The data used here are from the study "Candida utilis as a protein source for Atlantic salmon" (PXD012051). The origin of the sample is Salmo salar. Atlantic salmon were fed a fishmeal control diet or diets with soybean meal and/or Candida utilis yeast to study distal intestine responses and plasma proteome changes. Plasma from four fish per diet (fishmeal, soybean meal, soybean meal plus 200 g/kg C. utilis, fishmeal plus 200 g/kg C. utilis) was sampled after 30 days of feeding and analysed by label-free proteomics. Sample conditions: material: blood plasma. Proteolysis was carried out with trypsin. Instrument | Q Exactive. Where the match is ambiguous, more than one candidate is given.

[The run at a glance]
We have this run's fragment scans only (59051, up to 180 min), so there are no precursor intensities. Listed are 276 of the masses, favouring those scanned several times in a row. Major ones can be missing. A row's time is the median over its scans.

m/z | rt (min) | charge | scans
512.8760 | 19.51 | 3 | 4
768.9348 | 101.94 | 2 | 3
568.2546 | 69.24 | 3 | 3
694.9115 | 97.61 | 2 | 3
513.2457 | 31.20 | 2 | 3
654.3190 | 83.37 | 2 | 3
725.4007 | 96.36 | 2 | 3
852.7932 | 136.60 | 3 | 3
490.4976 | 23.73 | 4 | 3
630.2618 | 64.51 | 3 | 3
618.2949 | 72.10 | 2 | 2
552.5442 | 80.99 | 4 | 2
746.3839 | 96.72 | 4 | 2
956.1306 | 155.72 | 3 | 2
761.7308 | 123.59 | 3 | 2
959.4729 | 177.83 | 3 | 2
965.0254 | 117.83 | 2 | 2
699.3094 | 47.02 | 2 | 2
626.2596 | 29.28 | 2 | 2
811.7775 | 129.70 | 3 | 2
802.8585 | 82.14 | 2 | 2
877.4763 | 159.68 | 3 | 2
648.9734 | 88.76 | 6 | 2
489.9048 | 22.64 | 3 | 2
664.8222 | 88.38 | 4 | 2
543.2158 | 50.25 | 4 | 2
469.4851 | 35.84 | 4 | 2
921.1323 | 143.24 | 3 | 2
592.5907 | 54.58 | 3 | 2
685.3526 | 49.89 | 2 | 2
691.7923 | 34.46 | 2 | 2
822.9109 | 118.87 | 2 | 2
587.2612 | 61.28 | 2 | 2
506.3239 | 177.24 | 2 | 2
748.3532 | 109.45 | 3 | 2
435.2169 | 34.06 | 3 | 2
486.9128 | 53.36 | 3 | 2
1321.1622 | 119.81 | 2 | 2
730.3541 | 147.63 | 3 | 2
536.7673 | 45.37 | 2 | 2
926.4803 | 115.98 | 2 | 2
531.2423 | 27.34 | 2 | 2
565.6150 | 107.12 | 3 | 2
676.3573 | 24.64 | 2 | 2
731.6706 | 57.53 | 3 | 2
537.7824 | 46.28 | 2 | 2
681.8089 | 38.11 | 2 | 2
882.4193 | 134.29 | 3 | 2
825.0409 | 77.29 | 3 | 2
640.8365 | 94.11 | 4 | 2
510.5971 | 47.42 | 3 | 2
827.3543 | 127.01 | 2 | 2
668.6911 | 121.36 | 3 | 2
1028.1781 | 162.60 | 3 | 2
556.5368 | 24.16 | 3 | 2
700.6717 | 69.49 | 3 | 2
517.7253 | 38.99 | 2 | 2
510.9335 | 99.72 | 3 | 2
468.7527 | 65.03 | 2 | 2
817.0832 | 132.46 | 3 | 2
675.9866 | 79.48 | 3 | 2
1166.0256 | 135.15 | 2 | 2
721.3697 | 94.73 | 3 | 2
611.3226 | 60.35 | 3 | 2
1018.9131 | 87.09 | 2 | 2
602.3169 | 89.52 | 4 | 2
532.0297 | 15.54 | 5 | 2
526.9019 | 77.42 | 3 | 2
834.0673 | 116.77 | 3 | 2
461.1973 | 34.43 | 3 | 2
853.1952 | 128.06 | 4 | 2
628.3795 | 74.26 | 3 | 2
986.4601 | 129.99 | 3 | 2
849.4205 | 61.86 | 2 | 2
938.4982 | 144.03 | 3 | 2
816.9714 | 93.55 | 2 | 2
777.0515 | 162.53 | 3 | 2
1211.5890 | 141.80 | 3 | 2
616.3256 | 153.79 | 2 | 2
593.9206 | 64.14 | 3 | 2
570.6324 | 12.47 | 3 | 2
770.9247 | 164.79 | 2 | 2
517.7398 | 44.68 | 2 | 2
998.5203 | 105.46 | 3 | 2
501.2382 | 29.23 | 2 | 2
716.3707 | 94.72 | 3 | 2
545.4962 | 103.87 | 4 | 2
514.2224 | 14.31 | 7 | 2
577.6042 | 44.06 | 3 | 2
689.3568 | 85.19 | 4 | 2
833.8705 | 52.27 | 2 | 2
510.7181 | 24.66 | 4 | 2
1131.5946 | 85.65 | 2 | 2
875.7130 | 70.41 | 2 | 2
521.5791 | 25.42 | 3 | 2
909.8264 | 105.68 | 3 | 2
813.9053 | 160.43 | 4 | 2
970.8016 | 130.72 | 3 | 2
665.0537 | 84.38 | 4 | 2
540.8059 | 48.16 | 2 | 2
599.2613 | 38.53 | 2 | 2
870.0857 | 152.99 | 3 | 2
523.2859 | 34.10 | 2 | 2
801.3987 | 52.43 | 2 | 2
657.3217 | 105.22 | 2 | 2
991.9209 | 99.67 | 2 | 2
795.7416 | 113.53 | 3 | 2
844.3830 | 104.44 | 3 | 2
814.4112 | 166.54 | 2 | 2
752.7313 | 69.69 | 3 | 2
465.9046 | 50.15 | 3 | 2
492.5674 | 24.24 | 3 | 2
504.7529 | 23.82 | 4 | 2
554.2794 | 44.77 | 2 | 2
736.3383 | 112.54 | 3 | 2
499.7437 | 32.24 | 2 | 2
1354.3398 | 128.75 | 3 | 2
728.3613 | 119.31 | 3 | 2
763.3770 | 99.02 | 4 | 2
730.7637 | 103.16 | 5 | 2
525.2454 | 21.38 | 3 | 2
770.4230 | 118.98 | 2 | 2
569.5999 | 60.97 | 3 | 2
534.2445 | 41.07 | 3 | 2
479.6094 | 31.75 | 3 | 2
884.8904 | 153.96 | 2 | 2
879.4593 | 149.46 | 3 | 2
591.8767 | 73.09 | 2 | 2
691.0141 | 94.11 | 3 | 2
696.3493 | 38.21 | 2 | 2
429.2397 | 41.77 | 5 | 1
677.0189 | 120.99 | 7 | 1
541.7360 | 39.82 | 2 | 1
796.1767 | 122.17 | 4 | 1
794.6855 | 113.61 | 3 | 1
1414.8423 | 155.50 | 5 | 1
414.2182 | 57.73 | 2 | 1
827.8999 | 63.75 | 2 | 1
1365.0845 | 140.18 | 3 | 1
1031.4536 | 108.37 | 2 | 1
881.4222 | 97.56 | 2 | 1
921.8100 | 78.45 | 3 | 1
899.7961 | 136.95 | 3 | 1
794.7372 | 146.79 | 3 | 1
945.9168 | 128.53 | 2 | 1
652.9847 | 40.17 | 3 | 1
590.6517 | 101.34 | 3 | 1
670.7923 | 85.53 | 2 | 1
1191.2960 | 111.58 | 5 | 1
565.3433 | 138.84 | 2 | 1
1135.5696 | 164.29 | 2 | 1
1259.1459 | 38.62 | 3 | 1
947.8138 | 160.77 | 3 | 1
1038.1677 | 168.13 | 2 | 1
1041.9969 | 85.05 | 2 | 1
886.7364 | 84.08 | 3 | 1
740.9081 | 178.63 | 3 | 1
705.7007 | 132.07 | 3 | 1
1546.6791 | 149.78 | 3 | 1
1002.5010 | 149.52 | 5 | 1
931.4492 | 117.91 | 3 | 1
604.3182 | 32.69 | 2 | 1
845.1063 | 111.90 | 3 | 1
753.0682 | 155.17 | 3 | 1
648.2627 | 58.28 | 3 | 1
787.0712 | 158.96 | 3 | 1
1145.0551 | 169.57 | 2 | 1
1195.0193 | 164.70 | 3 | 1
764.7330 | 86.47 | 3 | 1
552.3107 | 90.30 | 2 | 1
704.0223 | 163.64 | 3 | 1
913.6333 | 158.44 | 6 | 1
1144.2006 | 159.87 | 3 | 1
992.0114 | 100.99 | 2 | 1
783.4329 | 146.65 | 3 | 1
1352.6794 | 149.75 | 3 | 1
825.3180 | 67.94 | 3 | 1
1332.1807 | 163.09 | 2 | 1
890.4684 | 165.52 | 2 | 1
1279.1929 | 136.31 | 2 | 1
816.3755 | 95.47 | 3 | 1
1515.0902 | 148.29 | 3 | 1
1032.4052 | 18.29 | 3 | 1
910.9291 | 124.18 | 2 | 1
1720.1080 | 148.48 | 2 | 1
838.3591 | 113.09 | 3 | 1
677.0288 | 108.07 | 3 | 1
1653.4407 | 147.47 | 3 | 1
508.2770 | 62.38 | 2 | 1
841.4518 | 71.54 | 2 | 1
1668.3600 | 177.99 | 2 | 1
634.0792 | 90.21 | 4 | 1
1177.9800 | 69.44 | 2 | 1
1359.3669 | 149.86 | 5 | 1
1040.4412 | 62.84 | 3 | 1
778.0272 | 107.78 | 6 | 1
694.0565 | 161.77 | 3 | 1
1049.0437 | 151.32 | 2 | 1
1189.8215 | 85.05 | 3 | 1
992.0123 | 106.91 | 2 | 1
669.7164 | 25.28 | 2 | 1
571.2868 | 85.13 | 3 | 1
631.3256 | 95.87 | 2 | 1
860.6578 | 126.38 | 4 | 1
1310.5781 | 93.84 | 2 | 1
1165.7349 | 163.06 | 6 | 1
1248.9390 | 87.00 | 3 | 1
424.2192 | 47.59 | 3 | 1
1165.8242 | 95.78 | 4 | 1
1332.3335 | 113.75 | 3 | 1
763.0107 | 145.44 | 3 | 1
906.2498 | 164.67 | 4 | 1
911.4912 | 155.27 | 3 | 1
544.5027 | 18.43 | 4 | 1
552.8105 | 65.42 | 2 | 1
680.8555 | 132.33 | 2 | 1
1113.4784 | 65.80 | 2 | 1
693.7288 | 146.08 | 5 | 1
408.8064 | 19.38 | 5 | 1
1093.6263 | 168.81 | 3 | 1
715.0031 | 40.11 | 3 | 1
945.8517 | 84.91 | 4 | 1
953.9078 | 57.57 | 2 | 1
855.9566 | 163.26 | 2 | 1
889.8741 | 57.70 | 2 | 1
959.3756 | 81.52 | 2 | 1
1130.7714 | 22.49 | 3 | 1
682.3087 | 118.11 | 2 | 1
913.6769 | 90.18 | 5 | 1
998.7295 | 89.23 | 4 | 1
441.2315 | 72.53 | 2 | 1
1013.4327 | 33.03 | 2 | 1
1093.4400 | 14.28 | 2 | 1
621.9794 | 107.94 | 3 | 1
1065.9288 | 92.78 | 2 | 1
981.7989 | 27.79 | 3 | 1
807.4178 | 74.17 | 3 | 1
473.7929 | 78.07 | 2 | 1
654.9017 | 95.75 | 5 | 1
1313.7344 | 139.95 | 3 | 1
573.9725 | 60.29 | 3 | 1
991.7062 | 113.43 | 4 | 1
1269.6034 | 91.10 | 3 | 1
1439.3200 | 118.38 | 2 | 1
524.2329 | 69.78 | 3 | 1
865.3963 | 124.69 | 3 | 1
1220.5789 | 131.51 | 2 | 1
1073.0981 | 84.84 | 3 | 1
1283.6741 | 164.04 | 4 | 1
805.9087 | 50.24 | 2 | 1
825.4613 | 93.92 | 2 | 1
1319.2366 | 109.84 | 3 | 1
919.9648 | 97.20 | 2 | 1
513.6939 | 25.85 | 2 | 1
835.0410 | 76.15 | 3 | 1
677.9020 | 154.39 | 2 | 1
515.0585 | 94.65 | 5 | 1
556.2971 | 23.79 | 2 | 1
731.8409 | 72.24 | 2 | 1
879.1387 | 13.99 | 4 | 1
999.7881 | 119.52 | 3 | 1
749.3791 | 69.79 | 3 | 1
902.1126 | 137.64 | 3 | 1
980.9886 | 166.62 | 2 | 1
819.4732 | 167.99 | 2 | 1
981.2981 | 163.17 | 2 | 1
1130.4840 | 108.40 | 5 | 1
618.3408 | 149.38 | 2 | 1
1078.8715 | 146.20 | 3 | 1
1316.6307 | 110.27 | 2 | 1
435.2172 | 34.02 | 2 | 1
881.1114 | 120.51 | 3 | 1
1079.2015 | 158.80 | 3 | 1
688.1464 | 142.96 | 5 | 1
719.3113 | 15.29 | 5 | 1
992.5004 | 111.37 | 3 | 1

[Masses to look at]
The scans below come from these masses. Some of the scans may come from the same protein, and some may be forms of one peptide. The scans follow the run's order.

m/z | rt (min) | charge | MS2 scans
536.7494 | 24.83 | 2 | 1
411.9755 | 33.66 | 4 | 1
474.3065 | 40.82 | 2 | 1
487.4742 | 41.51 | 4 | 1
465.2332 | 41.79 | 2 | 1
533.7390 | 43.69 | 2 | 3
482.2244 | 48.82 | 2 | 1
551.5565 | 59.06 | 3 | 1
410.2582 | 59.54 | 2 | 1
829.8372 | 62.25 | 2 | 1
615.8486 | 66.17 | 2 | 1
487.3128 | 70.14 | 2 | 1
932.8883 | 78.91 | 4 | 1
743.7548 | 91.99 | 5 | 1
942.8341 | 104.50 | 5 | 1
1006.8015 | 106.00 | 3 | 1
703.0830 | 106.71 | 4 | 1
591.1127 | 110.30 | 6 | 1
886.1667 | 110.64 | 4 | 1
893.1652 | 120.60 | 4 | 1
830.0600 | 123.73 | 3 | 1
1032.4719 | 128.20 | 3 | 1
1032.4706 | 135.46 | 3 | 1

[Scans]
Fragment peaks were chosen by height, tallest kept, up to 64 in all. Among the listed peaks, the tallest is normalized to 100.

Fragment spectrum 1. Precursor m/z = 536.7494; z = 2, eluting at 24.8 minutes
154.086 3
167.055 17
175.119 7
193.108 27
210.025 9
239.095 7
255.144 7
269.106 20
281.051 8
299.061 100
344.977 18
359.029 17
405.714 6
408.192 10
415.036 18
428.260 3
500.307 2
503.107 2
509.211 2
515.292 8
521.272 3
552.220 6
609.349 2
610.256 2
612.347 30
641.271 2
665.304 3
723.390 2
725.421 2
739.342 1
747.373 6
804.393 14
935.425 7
Suggested sequence: HMGPELC[+57.0215]TK
Chance of being right: 0.99
Annotation: 269.106 b(2), 408.192 y(3), 521.272 y(4), 552.220 b(5), 665.304 b(6), 747.373 y(6), 804.393 y(7), 935.425 y(8)

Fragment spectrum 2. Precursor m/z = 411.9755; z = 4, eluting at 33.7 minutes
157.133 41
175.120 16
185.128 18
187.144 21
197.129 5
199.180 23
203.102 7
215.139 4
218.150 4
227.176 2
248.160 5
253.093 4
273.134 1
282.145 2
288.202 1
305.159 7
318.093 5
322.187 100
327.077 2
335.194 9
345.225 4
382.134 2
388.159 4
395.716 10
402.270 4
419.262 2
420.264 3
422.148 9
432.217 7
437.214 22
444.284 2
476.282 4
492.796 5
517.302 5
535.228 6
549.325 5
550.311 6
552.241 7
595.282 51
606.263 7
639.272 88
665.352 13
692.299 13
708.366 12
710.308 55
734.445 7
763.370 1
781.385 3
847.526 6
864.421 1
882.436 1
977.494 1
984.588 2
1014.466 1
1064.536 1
Suggested sequence: TTITEDHLK[+57.0215]TISTK
Chance of being right: 0.40
Alternatives: anything else, 0.60
Annotation: 203.102 b(2), 248.160 y(2), 335.194 y(3), 492.796 y(8)++, 549.325 y(5), 550.311 y(9)++, 665.352 y(11)++, 734.445 y(6), 847.526 y(7), 984.588 y(8)

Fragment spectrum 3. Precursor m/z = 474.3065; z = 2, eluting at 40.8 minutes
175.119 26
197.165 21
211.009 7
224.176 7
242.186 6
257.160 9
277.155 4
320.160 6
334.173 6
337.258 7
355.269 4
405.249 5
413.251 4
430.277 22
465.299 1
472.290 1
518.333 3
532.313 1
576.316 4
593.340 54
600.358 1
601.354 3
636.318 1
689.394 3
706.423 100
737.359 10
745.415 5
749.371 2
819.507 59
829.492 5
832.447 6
Suggested sequence: KLLYGVVR
Chance of being right: 0.99
Annotation: 175.119 y(1), 224.176 b(2)-H2O, 242.186 b(2), 257.160 y(2)-NH3, 277.155 internal-LY, 320.160 internal-YGV, 334.173 internal-LYG, 337.258 b(3)-H2O, 355.269 b(3), 413.251 y(4)-NH3, 430.277 y(4), 465.299 parent-H2O++, 518.333 b(4), 576.316 y(5)-NH3, 593.340 y(5), 689.394 y(6)-NH3, 706.423 y(6), 819.507 y(7)

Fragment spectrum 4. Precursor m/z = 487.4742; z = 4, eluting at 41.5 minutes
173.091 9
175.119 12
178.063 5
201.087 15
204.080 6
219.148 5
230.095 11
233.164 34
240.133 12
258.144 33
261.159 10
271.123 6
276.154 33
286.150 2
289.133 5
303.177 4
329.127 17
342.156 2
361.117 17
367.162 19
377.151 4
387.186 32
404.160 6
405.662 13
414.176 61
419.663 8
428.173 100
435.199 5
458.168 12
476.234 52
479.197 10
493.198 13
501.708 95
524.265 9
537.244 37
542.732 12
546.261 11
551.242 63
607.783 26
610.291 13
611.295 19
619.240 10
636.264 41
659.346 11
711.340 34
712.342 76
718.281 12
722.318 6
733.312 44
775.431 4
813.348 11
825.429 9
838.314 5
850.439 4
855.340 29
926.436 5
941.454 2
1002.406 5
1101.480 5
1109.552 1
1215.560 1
Suggested sequence: C[+57.0215]KDEQGHFVLPC[+57.0215]AEEK
Chance of being right: 0.99
Annotation: 173.091 internal-AE-CO, 201.087 internal-AE, 258.144 y(2)-H2O, 271.123 b(2)-H2O, 276.154 y(2), 289.133 b(2), 329.127 internal-PC[+57.0215]A, 342.156 internal-GHF, 361.117 internal-C[+57.0215]AE, 367.162 y(6)++, 387.186 y(3)-H2O, 404.160 b(3), 419.663 b(7)-NH3++, 428.173 b(7)++, 458.168 internal-PC[+57.0215]AE, 476.234 y(4), 493.198 b(8)-NH3++, 501.708 b(8)++, 542.732 b(9)-NH3++, 551.242 b(9)++, 607.783 b(10)++, 619.240 y(5)-NH3, 636.264 y(5), 718.281 b(6), 733.312 y(6), 838.314 b(7)-NH3, 855.340 b(7), 1002.406 b(8), 1101.480 b(9)

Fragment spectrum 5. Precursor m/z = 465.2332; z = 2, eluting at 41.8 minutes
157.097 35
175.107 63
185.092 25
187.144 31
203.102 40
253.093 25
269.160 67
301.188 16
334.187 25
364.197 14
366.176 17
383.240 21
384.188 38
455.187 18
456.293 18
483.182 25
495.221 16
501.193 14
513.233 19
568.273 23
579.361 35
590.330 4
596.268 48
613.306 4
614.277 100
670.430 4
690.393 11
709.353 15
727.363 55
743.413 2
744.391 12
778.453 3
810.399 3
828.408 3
Suggested sequence: TTITEDHL
Chance of being right: 0.99
Annotation: 175.107 a(2), 185.092 b(2)-H2O, 203.102 b(2), 253.093 internal-DH, 269.160 y(2), 366.176 y(3)-H2O, 384.188 y(3), 483.182 internal-TEDH, 495.221 y(4)-H2O, 513.233 y(4), 596.268 y(5)-H2O, 614.277 y(5), 709.353 y(6)-H2O, 727.363 y(6), 810.399 y(7)-H2O, 828.408 y(7)

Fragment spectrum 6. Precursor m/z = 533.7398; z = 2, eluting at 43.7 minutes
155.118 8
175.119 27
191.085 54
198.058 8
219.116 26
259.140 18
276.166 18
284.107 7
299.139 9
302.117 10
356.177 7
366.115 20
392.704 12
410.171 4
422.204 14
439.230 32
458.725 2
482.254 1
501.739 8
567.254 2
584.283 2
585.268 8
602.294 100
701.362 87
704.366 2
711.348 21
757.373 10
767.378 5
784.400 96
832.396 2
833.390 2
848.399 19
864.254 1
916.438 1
Suggested sequence: SMM[+15.9949]VYYTR
Chance of being right: 0.98
Annotation: 175.119 y(1), 191.085 a(2), 259.140 y(2)-NH3, 276.166 y(2), 302.117 b(3)-CH4SO, 366.115 b(3), 410.171 internal-M[+15.9949]VY, 422.204 y(3)-NH3, 439.230 y(3), 501.739 parent-CH4SO++, 584.283 y(4)-H2O, 585.268 y(4)-NH3, 602.294 y(4), 701.362 y(5), 784.400 y(6)-CH4SO, 848.399 y(6)

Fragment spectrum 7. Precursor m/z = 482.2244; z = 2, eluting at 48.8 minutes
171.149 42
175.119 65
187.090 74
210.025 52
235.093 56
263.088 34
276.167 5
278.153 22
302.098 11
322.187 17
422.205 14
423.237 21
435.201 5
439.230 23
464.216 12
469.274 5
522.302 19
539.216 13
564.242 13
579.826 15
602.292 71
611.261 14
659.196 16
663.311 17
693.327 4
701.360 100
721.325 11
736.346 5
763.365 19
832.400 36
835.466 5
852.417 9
Compared with scan 6, this peptide measures about 103.03 Da lighter. The peaks in common include that scan's y(1), y(2), y(3), y(4) and y(5). Moved by the same mass: that scan's b(3) to 263.088 (b(2) here).
Suggested sequence: MMVYYTR
Chance of being right: 0.99
Annotation: 175.119 y(1), 235.093 a(2), 263.088 b(2), 276.167 y(2), 422.205 y(3)-NH3, 439.230 y(3), 602.292 y(4), 701.360 y(5), 832.400 y(6)

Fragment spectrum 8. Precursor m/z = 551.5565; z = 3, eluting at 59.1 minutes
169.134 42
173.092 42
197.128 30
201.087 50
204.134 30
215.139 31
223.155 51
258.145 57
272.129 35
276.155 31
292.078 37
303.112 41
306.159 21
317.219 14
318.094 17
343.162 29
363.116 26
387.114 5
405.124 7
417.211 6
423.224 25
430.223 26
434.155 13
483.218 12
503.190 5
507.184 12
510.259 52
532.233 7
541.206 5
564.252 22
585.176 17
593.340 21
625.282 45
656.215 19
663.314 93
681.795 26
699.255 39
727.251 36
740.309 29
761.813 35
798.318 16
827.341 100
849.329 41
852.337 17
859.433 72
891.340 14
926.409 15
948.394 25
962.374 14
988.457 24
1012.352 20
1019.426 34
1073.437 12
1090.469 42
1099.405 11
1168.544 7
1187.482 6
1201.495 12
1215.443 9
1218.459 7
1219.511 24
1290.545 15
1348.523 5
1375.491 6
Suggested sequence: MC[+57.0215]AAEAAVSDDSFEK with a sodium ion in place of a proton (+21.982 Da) (unlocalised)
Chance of being right: 0.90
Annotation: 258.145 y(2)-H2O, 276.155 y(2), 292.078 b(2), 303.112 internal-C[+57.0215]AA, 318.094 internal-SDD, 363.116 b(3), 405.124 internal-SDDS, 423.224 y(3), 434.155 b(4), 510.259 y(4), 585.176 b(5), 625.282 y(5), 656.215 b(6), 699.255 a(7), 727.251 b(7), 740.309 y(6), 827.341 y(7), 926.409 y(8), 1201.495 y(11)-H2O, 1219.511 y(11), 1290.545 y(12)

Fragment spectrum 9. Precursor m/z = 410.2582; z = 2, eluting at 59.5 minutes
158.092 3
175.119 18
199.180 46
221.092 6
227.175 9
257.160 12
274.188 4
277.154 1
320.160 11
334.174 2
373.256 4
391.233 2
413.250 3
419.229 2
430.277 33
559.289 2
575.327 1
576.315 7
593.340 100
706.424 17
Relative to scan 3, the neutral mass is about 128.10 Da lighter. The peaks in common include that scan's y(1), y(4), y(5) and y(6). Moved by the same mass: scan 3's b(3) to 227.175 (b(2) here).
Suggested sequence: LLYGVVR
Chance of being right: 0.99
Annotation: 158.092 y(1)-NH3, 175.119 y(1), 199.180 a(2), 221.092 internal-YG, 227.175 b(2), 257.160 y(2)-NH3, 274.188 y(2), 277.154 internal-LY, 320.160 internal-YGV, 334.174 internal-LYG, 373.256 y(3), 413.250 y(4)-NH3, 419.229 internal-YGVV, 430.277 y(4), 576.315 y(5)-NH3, 593.340 y(5), 706.424 y(6)

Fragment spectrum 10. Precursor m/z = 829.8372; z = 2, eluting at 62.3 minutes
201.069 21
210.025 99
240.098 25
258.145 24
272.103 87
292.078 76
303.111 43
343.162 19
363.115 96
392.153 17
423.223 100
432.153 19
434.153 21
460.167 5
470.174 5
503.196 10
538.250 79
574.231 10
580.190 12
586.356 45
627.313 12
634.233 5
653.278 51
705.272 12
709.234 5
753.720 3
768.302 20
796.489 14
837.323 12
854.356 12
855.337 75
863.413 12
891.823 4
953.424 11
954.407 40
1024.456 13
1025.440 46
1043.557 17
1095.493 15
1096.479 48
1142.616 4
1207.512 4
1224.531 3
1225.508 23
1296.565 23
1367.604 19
Relative to scan 8, this peptide measures about 6.01 Da heavier. Shared peaks include scan 8's b(2), b(3), b(4) and y(3). Moved by the same mass: that scan's y(11) to 1225.508, y(12) to 1296.565.
Suggested sequence: MC[+57.0215]AAEAAVSDDS[+27.9949]FEK
Chance of being right: 0.90
Annotation: 258.145 y(2)-H2O, 292.078 b(2), 303.111 internal-C[+57.0215]AA, 343.162 internal-AAEA, 363.115 b(3), 423.223 y(3), 432.153 internal-C[+57.0215]AAE, 434.153 b(4), 538.250 y(4), 634.233 b(6), 653.278 y(5), 705.272 b(7), 768.302 y(6), 837.323 y(7)-H2O, 855.337 y(7), 954.407 y(8), 1025.440 y(9), 1096.479 y(10), 1207.512 y(11)-H2O, 1225.508 y(11), 1296.565 y(12), 1367.604 y(13)

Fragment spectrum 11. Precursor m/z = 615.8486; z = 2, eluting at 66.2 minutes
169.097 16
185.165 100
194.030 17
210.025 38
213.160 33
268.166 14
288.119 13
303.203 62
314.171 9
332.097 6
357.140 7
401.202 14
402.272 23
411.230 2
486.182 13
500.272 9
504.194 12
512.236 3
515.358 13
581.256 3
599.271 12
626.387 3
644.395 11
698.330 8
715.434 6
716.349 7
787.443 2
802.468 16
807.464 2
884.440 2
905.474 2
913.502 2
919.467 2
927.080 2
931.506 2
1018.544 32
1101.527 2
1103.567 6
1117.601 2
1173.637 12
Suggested sequence: LVSESAELVK[+57.0215]V
Chance of being right: 0.75
Alternatives: anything else, 0.25
Annotation: 185.165 a(2), 213.160 b(2), 288.119 internal-ESA, 303.203 y(2), 314.171 internal-AEL, 401.202 internal-SAEL, 402.272 y(3), 411.230 b(4)-H2O, 515.358 y(4), 626.387 y(5)-H2O, 644.395 y(5), 698.330 b(7)-H2O, 715.434 y(6), 716.349 b(7), 802.468 y(7), 913.502 y(8)-H2O, 931.506 y(8), 1018.544 y(9), 1117.601 y(10)

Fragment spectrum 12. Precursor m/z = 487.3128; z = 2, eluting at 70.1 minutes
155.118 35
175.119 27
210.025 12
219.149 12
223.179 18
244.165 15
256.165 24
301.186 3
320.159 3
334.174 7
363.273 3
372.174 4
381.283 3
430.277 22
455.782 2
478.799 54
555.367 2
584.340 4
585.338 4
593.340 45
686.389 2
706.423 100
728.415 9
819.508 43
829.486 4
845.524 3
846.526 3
Compared with scan 3, this peptide measures about 26.01 Da heavier. Shared peaks include that scan's y(1), y(4), y(5), y(6) and y(7). Moved by the same mass: scan 3's b(3) to 381.283.
Suggested sequence: [+26.0157]-KLLYGVVR
Chance of being right: 0.90
Annotation: 155.118 b(1), 175.119 y(1), 256.165 internal-GVV, 301.186 b(5)++, 320.159 internal-YGV, 334.174 internal-LYG, 363.273 b(3)-H2O, 381.283 b(3), 430.277 y(4), 478.799 parent-NH3++, 584.340 b(5)-NH3, 593.340 y(5), 706.423 y(6), 819.508 y(7)

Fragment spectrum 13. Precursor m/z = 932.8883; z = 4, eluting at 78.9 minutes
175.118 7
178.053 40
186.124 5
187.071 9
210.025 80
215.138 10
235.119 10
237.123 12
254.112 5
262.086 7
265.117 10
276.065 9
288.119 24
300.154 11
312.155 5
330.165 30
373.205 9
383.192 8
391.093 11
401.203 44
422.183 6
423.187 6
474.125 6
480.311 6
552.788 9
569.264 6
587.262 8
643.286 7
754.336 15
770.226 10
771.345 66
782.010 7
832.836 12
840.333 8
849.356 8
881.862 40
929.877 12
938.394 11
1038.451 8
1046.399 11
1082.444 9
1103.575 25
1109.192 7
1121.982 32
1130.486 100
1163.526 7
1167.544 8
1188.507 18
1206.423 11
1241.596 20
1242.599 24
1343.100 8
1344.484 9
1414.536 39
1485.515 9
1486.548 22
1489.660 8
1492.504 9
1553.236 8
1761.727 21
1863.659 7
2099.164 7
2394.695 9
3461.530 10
Suggested sequence: LTDAIDATC[+57.0215]DDYDPSSINPHIAHC[+57.0215]C[+57.0215]N[+0.9840]QSYSMR
Chance of being right: 0.90
Annotation: 175.118 y(1), 187.071 internal-DA, 215.138 b(2), 235.119 internal-PH, 262.086 internal-TC[+57.0215], 276.065 internal-C[+57.0215]D, 288.119 internal-TDA, 300.154 internal-DAI, 312.155 b(3)-H2O, 330.165 b(3), 373.205 a(4), 383.192 b(4)-H2O, 391.093 internal-C[+57.0215]DD, 401.203 b(4), 643.286 y(5), 771.345 y(6), 832.836 y(13)++, 929.877 y(15)-NH3++, 938.394 y(15)++, 1038.451 y(17)++, 1046.399 y(8), 1121.982 y(19)-NH3++, 1130.486 y(19)++, 1206.423 y(9), 1414.536 y(11), 1761.727 y(14)

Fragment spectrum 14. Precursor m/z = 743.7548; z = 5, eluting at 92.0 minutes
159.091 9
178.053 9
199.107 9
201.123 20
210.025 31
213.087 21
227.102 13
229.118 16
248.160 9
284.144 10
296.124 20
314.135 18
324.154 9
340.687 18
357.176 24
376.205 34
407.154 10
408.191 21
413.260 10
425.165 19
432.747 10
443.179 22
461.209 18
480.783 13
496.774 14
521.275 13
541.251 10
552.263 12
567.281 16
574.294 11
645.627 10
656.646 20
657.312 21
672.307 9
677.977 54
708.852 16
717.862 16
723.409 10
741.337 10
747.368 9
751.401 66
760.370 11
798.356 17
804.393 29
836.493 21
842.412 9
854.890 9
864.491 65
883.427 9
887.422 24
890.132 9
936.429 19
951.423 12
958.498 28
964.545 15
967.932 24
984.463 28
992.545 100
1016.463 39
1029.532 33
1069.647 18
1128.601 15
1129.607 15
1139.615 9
Suggested sequence: RHC[+57.0215]ILAIQPDTEFTPPELDASSFHM[+15.9949]GPELC[+57.0215]TK at M+1
Chance of being right: 0.98
Annotation: 199.107 internal-TP, 201.123 internal-LD-CO, 213.087 internal-PD, 227.102 internal-PE, 229.118 internal-LD, 248.160 y(2), 284.144 b(4)++, 296.124 internal-PDT-H2O, 314.135 internal-PDT, 324.154 internal-PPE, 340.687 b(5)++, 376.205 b(6)++, 408.191 y(3), 432.747 b(7)++, 443.179 internal-PDTE, 496.774 b(8)++, 521.275 y(4), 552.263 internal-PPELD, 567.281 b(4), 645.627 y(17)+++, 677.977 y(18)+++, 708.852 b(12)-H2O++, 717.862 b(12)++, 723.409 a(6), 747.368 y(6), 751.401 b(6), 804.393 y(7), 836.493 a(7), 854.890 y(15)++, 864.491 b(7), 951.423 y(8), 964.545 a(8), 967.932 y(17)++, 984.463 y(18)-CH4SO++, 992.545 b(8), 1016.463 y(18)++

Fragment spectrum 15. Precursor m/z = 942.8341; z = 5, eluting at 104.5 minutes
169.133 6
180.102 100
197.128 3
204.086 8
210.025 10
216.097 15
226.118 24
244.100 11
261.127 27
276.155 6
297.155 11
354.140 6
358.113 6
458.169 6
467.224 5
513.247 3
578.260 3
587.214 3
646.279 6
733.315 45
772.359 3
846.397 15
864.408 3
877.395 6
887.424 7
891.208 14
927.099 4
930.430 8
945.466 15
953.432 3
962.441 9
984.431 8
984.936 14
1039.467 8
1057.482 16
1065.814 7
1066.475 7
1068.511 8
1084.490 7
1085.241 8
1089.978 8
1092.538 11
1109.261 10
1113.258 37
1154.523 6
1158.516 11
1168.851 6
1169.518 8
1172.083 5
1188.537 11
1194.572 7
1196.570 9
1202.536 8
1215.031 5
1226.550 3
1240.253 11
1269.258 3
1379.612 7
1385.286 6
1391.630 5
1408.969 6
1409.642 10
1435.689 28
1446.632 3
Suggested sequence: IM[+15.9949]PQASFDQLHMVSETVHDVLHAC[+57.0215]C[+57.0215]KDEQGHFVLPC[+57.0215]AEEK at M+1
Chance of being right: 0.55
Alternatives: anything else, 0.45
Annotation: 197.128 b(2)-CH4SO, 261.127 b(2), 276.155 y(2), 733.315 y(6), 772.359 y(13)++, 846.397 y(7), 927.099 y(23)+++, 945.466 y(8), 1065.814 y(27)+++, 1092.538 y(9)

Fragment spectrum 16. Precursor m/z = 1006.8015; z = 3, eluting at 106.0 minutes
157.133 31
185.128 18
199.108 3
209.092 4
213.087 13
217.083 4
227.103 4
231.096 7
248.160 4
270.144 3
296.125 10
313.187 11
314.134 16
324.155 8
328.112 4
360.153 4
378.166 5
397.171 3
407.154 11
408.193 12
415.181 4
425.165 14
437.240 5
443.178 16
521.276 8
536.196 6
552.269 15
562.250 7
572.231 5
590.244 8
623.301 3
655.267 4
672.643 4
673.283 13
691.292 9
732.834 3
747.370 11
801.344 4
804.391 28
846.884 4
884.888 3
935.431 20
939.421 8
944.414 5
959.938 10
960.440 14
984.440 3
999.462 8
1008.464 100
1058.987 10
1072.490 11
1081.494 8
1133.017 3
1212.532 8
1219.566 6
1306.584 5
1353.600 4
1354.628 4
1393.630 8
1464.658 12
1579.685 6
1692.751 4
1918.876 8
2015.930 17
Against scan 1, this peptide measures about 1945.90 Da heavier. The peaks in common include scan 1's y(3), y(4), y(6), y(7) and y(8).
Suggested sequence: AIQPDTEFTPPELDASSFHMGPELC[+57.0215]TK
Chance of being right: 0.99
Annotation: 157.133 a(2), 185.128 b(2), 199.108 internal-TP, 209.092 internal-PE-H2O, 213.087 internal-PD, 217.083 internal-DT, 227.103 internal-PE, 231.096 internal-TE, 248.160 y(2), 296.125 internal-PDT-H2O, 313.187 b(3), 314.134 internal-PDT, 324.155 internal-PPE, 360.153 internal-TEF-H2O, 378.166 internal-TEF, 408.193 y(3), 437.240 internal-PPEL, 443.178 internal-PDTE, 521.276 y(4), 552.269 internal-PPELD, 590.244 internal-PDTEF, 623.301 internal-PPELDA, 691.292 internal-PDTEFT, 732.834 y(13)++, 747.370 y(6), 804.391 y(7), 846.884 y(15)++, 935.431 y(8), 959.938 y(17)++, 960.440 y(17)++ iso1, 999.462 y(18)-H2O++, 1008.464 y(18)++, 1058.987 y(19)++, 1072.490 y(9), 1219.566 y(10), 1306.584 y(11), 1353.600 y(24)++, 1393.630 y(12), 1464.658 y(13), 1579.685 y(14), 1918.876 y(17), 2015.930 y(18)

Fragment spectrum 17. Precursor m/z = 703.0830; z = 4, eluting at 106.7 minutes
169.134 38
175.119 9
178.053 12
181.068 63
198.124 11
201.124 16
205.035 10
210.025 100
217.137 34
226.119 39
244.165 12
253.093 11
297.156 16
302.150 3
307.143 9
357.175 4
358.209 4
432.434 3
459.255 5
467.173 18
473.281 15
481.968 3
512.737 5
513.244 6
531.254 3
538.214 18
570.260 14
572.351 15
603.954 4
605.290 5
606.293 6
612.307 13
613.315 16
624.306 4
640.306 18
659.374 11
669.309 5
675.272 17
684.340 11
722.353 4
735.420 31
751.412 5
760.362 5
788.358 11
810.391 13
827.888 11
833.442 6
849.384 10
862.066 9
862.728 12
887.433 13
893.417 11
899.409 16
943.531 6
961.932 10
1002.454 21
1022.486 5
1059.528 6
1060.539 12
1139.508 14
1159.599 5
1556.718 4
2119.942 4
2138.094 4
Suggested sequence: PQASFDQLHMVSETVHDVLHAC[+57.0215]C[+57.0215]K
Chance of being right: 0.90
Annotation: 198.124 a(2), 226.119 b(2), 297.156 b(3), 307.143 y(2), 357.175 internal-DQL, 467.173 y(3), 512.737 b(9)++, 513.244 b(5)-H2O, 531.254 b(5), 538.214 y(4), 570.260 y(9)++, 675.272 y(5), 760.362 y(19)+++, 788.358 y(6), 827.888 y(14)++, 862.066 y(22)+++, 887.433 b(8), 893.417 y(15)++, 961.932 b(17)++, 1002.454 y(8), 1139.508 y(9)

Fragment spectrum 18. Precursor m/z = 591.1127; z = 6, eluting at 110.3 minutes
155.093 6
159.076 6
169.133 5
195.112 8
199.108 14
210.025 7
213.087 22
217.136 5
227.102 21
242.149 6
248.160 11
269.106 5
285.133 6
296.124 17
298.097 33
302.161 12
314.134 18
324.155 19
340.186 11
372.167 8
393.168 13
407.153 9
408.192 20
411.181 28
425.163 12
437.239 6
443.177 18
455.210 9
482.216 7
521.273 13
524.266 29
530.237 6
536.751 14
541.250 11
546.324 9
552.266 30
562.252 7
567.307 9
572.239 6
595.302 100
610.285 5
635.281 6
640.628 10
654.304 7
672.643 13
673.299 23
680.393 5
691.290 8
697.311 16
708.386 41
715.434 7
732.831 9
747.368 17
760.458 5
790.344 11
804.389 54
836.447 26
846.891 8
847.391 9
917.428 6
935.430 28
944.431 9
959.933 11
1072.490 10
Compared with scan 16, the neutral mass is about 523.25 Da heavier. The peaks in common include scan 16's y(4), y(6), y(7), y(8), y(9), y(13)++, y(15)++ and y(17)++. Shifted by that mass: scan 16's b(2) to 708.386 (b(6) here), b(3) to 836.447 (b(7) here).
Suggested sequence: HC[+57.0215]ILAIQPDTEFTPPELDASSFHMGPELC[+57.0215]TK
Chance of being right: 0.99
Annotation: 159.076 internal-AS, 195.112 internal-PP, 199.108 internal-TP, 213.087 internal-PD, 227.102 internal-PE, 242.149 internal-IQ, 248.160 y(2), 269.106 internal-HM, 285.133 internal-FH, 296.124 internal-PDT-H2O, 298.097 b(2), 314.134 internal-PDT, 324.155 internal-PPE, 340.186 internal-PEL, 372.167 internal-SFH, 393.168 b(3)-H2O, 408.192 y(3), 411.181 b(3), 437.239 internal-PPEL, 443.177 internal-PDTE, 455.210 internal-PELD, 521.273 y(4), 524.266 b(4), 536.751 y(9)++, 552.266 internal-PPELD, 567.307 a(5), 595.302 b(5), 610.285 y(10)++, 672.643 y(18)+++, 680.393 a(6), 691.290 internal-PDTEFT, 697.311 y(12)++, 708.386 b(6), 732.831 y(13)++, 747.368 y(6), 790.344 y(14)++, 804.389 y(7), 836.447 b(7), 846.891 y(15)++, 847.391 y(15)++ iso1, 917.428 y(8)-H2O, 935.430 y(8), 959.933 y(17)++, 1072.490 y(9)

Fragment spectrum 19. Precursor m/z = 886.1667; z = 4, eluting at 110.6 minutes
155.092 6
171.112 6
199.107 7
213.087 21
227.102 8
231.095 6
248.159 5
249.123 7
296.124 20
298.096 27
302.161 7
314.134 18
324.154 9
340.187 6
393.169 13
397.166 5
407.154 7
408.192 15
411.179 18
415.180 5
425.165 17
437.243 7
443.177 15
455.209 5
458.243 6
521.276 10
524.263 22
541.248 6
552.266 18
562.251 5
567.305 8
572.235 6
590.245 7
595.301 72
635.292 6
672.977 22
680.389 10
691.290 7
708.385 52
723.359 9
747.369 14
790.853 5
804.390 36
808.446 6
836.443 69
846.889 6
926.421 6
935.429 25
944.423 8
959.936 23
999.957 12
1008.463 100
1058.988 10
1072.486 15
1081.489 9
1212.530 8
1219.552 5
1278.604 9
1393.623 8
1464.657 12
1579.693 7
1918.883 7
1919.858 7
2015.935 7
The same neutral mass as scan 18, in a different charge state and at about the same time. The peaks in common include that scan's y(3), y(4), y(6), y(7), y(8), y(9), y(15)++ and y(17)++.
Suggested sequence: HC[+57.0215]ILAIQPDTEFTPPELDASSFHMGPELC[+57.0215]TK
Chance of being right: 0.99
Annotation: 171.112 internal-TP-CO, 199.107 internal-TP, 213.087 internal-PD, 227.102 internal-PE, 231.095 internal-TE, 248.159 y(2), 249.123 internal-FT, 296.124 internal-PDT-H2O, 298.096 b(2), 314.134 internal-PDT, 324.154 internal-PPE, 340.187 internal-PEL, 393.169 b(3)-H2O, 408.192 y(3), 411.179 b(3), 443.177 internal-PDTE, 455.209 internal-PELD, 458.243 b(8)-H2O++, 521.276 y(4), 524.263 b(4), 552.266 internal-PPELD, 567.305 a(5), 590.245 internal-PDTEF, 595.301 b(5), 680.389 a(6), 691.290 internal-PDTEFT, 708.385 b(6), 747.369 y(6), 804.390 y(7), 808.446 a(7), 836.443 b(7), 846.889 y(15)++, 935.429 y(8), 959.936 y(17)++, 999.957 y(18)-NH3++, 1008.463 y(18)++, 1058.988 y(19)++, 1072.486 y(9), 1219.552 y(10), 1278.604 b(11), 1393.623 y(12), 1464.657 y(13), 1579.693 y(14), 2015.935 y(18)

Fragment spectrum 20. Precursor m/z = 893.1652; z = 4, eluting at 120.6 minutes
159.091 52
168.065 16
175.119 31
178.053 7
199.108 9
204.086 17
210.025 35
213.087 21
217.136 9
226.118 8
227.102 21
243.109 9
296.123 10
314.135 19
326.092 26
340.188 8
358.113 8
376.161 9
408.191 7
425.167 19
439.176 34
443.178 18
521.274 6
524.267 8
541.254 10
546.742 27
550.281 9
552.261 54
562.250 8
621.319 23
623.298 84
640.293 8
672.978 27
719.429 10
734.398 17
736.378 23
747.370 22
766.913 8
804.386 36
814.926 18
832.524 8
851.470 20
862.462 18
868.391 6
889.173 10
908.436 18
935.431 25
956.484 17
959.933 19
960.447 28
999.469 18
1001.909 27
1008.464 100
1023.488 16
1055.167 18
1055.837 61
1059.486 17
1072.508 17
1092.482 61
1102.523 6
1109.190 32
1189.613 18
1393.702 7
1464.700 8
Suggested sequence: [+27.9949]-HC[+57.0215]ILAIQPDTEFTPPELDASSFHMGPELC[+57.0215]TK
Chance of being right: 0.40
Alternatives: anything else, 0.60
Annotation: 296.123 internal-PDT-H2O, 314.135 internal-PDT, 326.092 b(2), 340.188 internal-PEL, 408.191 y(3), 439.176 b(3), 443.178 internal-PDTE, 521.274 y(4), 524.267 a(4), 552.261 b(4), 623.298 b(5), 640.293 y(17)+++, 736.378 b(6), 747.370 y(6), 804.386 y(7), 935.431 y(8), 959.933 y(17)++, 999.469 y(18)-H2O++, 1008.464 y(18)++, 1059.486 b(9)-NH3

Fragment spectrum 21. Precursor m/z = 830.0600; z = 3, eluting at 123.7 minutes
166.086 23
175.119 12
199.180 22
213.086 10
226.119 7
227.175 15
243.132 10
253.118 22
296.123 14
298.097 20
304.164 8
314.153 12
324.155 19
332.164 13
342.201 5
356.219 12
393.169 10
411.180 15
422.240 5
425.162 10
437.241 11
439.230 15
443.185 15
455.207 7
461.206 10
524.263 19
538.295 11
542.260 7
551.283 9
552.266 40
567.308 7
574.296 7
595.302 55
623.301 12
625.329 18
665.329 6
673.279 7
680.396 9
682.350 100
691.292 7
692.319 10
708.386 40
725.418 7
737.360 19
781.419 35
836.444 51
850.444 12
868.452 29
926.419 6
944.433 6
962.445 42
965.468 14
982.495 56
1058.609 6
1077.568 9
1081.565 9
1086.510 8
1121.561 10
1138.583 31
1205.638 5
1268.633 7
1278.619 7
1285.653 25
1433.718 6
Compared with scan 18, this peptide measures about 1053.47 Da lighter. The peaks in common include that scan's b(2), b(3), b(4), b(5), b(6) and b(7).
Suggested sequence: HC[+57.0215]ILAIQPDTEFTPPELDASSF
Chance of being right: 0.90
Annotation: 166.086 y(1), 253.118 y(2), 298.097 b(2), 324.155 internal-PPE, 393.169 b(3)-H2O, 411.180 b(3), 437.241 internal-PPEL, 524.263 b(4), 552.266 internal-PPELD, 567.308 a(5), 595.302 b(5), 623.301 internal-PPELDA, 691.292 internal-PDTEFT, 708.386 b(6), 836.444 b(7), 944.433 y(9)-H2O, 962.445 y(9), 1278.619 b(11)

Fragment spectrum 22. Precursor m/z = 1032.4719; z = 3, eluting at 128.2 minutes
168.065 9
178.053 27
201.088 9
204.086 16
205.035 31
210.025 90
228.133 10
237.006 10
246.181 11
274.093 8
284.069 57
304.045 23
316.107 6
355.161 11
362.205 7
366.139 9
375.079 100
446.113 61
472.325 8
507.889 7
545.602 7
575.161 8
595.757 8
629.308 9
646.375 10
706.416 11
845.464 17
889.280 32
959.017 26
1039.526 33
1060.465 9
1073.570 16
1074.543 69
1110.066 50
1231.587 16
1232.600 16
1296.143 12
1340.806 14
Suggested sequence: C[+39.9949]C[+57.0215]AAEDQAAC[+57.0215]FTEEAPKLVSESAELVKV
Chance of being right: 0.40
Alternatives: anything else, 0.60
Annotation: 246.181 y(2), 304.045 b(2), 375.079 b(3), 446.113 b(4), 575.161 b(5), 889.280 b(8)

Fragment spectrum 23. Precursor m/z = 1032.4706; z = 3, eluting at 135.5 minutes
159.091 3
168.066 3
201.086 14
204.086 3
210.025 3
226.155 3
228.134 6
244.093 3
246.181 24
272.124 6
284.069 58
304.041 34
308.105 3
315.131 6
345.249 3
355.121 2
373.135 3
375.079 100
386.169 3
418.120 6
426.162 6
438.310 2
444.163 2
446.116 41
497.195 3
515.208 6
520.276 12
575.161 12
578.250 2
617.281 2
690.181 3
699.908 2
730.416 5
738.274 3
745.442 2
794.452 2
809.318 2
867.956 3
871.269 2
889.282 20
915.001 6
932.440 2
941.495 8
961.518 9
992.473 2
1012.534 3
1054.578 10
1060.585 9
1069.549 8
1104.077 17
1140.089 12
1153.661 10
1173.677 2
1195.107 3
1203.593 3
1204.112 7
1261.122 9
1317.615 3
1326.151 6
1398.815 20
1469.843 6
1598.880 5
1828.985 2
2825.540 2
Suggested sequence: C[+39.9949]C[+57.0215]AAEDQAAC[+57.0215]FTEEAPKLVSESAELVKV
Chance of being right: 0.90
Annotation: 201.086 internal-AE, 226.155 internal-PK, 244.093 internal-DQ, 246.181 y(2), 272.124 internal-AAE, 304.041 b(2), 308.105 internal-C[+57.0215]F, 315.131 internal-DQA, 345.249 y(3), 373.135 internal-EDQ, 375.079 b(3), 386.169 internal-DQAA, 418.120 a(4), 438.310 internal-PKLV, 446.116 b(4), 575.161 b(5), 690.181 b(6), 699.908 y(13)++, 745.442 y(7), 871.269 b(8)-H2O, 889.282 b(8), 915.001 y(17)++, 961.518 y(9), 1060.585 y(10), 1104.077 y(20)++, 1173.677 y(11), 1195.107 y(22)-NH3++, 1203.593 y(22)++, 1261.122 y(23)++, 1398.815 y(13), 1469.843 y(14), 1598.880 y(15), 1828.985 y(17)

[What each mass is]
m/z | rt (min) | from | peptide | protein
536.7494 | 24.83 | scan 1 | HMGPELC[+57.0215]TK | alb1 (or a close relative)
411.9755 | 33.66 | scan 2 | TTITEDHLK[+57.0215]TISTK (only a guess) | alb1 (or a close relative), if the peptide is right
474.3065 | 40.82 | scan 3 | KLLYGVVR | alb1 (or a close relative)
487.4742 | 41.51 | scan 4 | C[+57.0215]KDEQGHFVLPC[+57.0215]AEEK | alb1
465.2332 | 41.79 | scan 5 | TTITEDHL | alb1 (or a close relative)
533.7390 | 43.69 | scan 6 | SMM[+15.9949]VYYTR | alb1 (or a close relative)
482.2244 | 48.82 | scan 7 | MMVYYTR | alb1 (or a close relative)
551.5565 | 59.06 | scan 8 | MC[+57.0215]AAEAAVSDDSFEK and a sodium ion in place of a proton (+21.982 Da), position not fixed by the fragments | alb1
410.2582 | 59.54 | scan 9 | LLYGVVR | alb1 (or a close relative)
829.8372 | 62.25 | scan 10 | MC[+57.0215]AAEAAVSDDS[+27.9949]FEK | alb1
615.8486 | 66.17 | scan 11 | LVSESAELVK[+57.0215]V (uncertain) | alb1 (or a close relative), if the peptide is right
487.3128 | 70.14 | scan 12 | [+26.0157]-KLLYGVVR | alb1 (or a close relative)
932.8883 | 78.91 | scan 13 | LTDAIDATC[+57.0215]DDYDPSSINPHIAHC[+57.0215]C[+57.0215]N[+0.9840]QSYSMR | alb1 (or a close relative)
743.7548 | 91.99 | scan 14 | RHC[+57.0215]ILAIQPDTEFTPPELDASSFHM[+15.9949]GPELC[+57.0215]TK at M+1 | alb1 (or a close relative)
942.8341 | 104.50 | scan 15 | IM[+15.9949]PQASFDQLHMVSETVHDVLHAC[+57.0215]C[+57.0215]KDEQGHFVLPC[+57.0215]AEEK at M+1 (uncertain) | alb1, if the peptide is right
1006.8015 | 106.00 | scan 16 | AIQPDTEFTPPELDASSFHMGPELC[+57.0215]TK | alb1 (or a close relative)
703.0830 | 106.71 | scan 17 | PQASFDQLHMVSETVHDVLHAC[+57.0215]C[+57.0215]K | alb1 (or a close relative)
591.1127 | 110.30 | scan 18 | HC[+57.0215]ILAIQPDTEFTPPELDASSFHMGPELC[+57.0215]TK | alb1 (or a close relative)
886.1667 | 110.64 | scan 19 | HC[+57.0215]ILAIQPDTEFTPPELDASSFHMGPELC[+57.0215]TK | alb1 (or a close relative)
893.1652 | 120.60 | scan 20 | [+27.9949]-HC[+57.0215]ILAIQPDTEFTPPELDASSFHMGPELC[+57.0215]TK (only a guess) | alb1 (or a close relative), if the peptide is right
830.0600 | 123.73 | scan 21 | HC[+57.0215]ILAIQPDTEFTPPELDASSF | alb1 (or a close relative)
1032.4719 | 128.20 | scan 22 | C[+39.9949]C[+57.0215]AAEDQAAC[+57.0215]FTEEAPKLVSESAELVKV (only a guess) | alb1 (or a close relative), if the peptide is right
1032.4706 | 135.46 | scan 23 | C[+39.9949]C[+57.0215]AAEDQAAC[+57.0215]FTEEAPKLVSESAELVKV | alb1 (or a close relative)

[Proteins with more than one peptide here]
- Scans 1, 3, 4, 5, 6, 7, 8, 9, 10, 12, 13, 14, 16, 17, 18, 19, 21 and 23: 15 peptides of Albumin 1 (alb1, P21848). These scans cover residues 413-435, 438-539, 550-557, 560-567 and 581-608 of its 608 residues. 13 of the peptides could also come from a close relative. Scans 2, 11, 15, 20 and 22 may belong here too.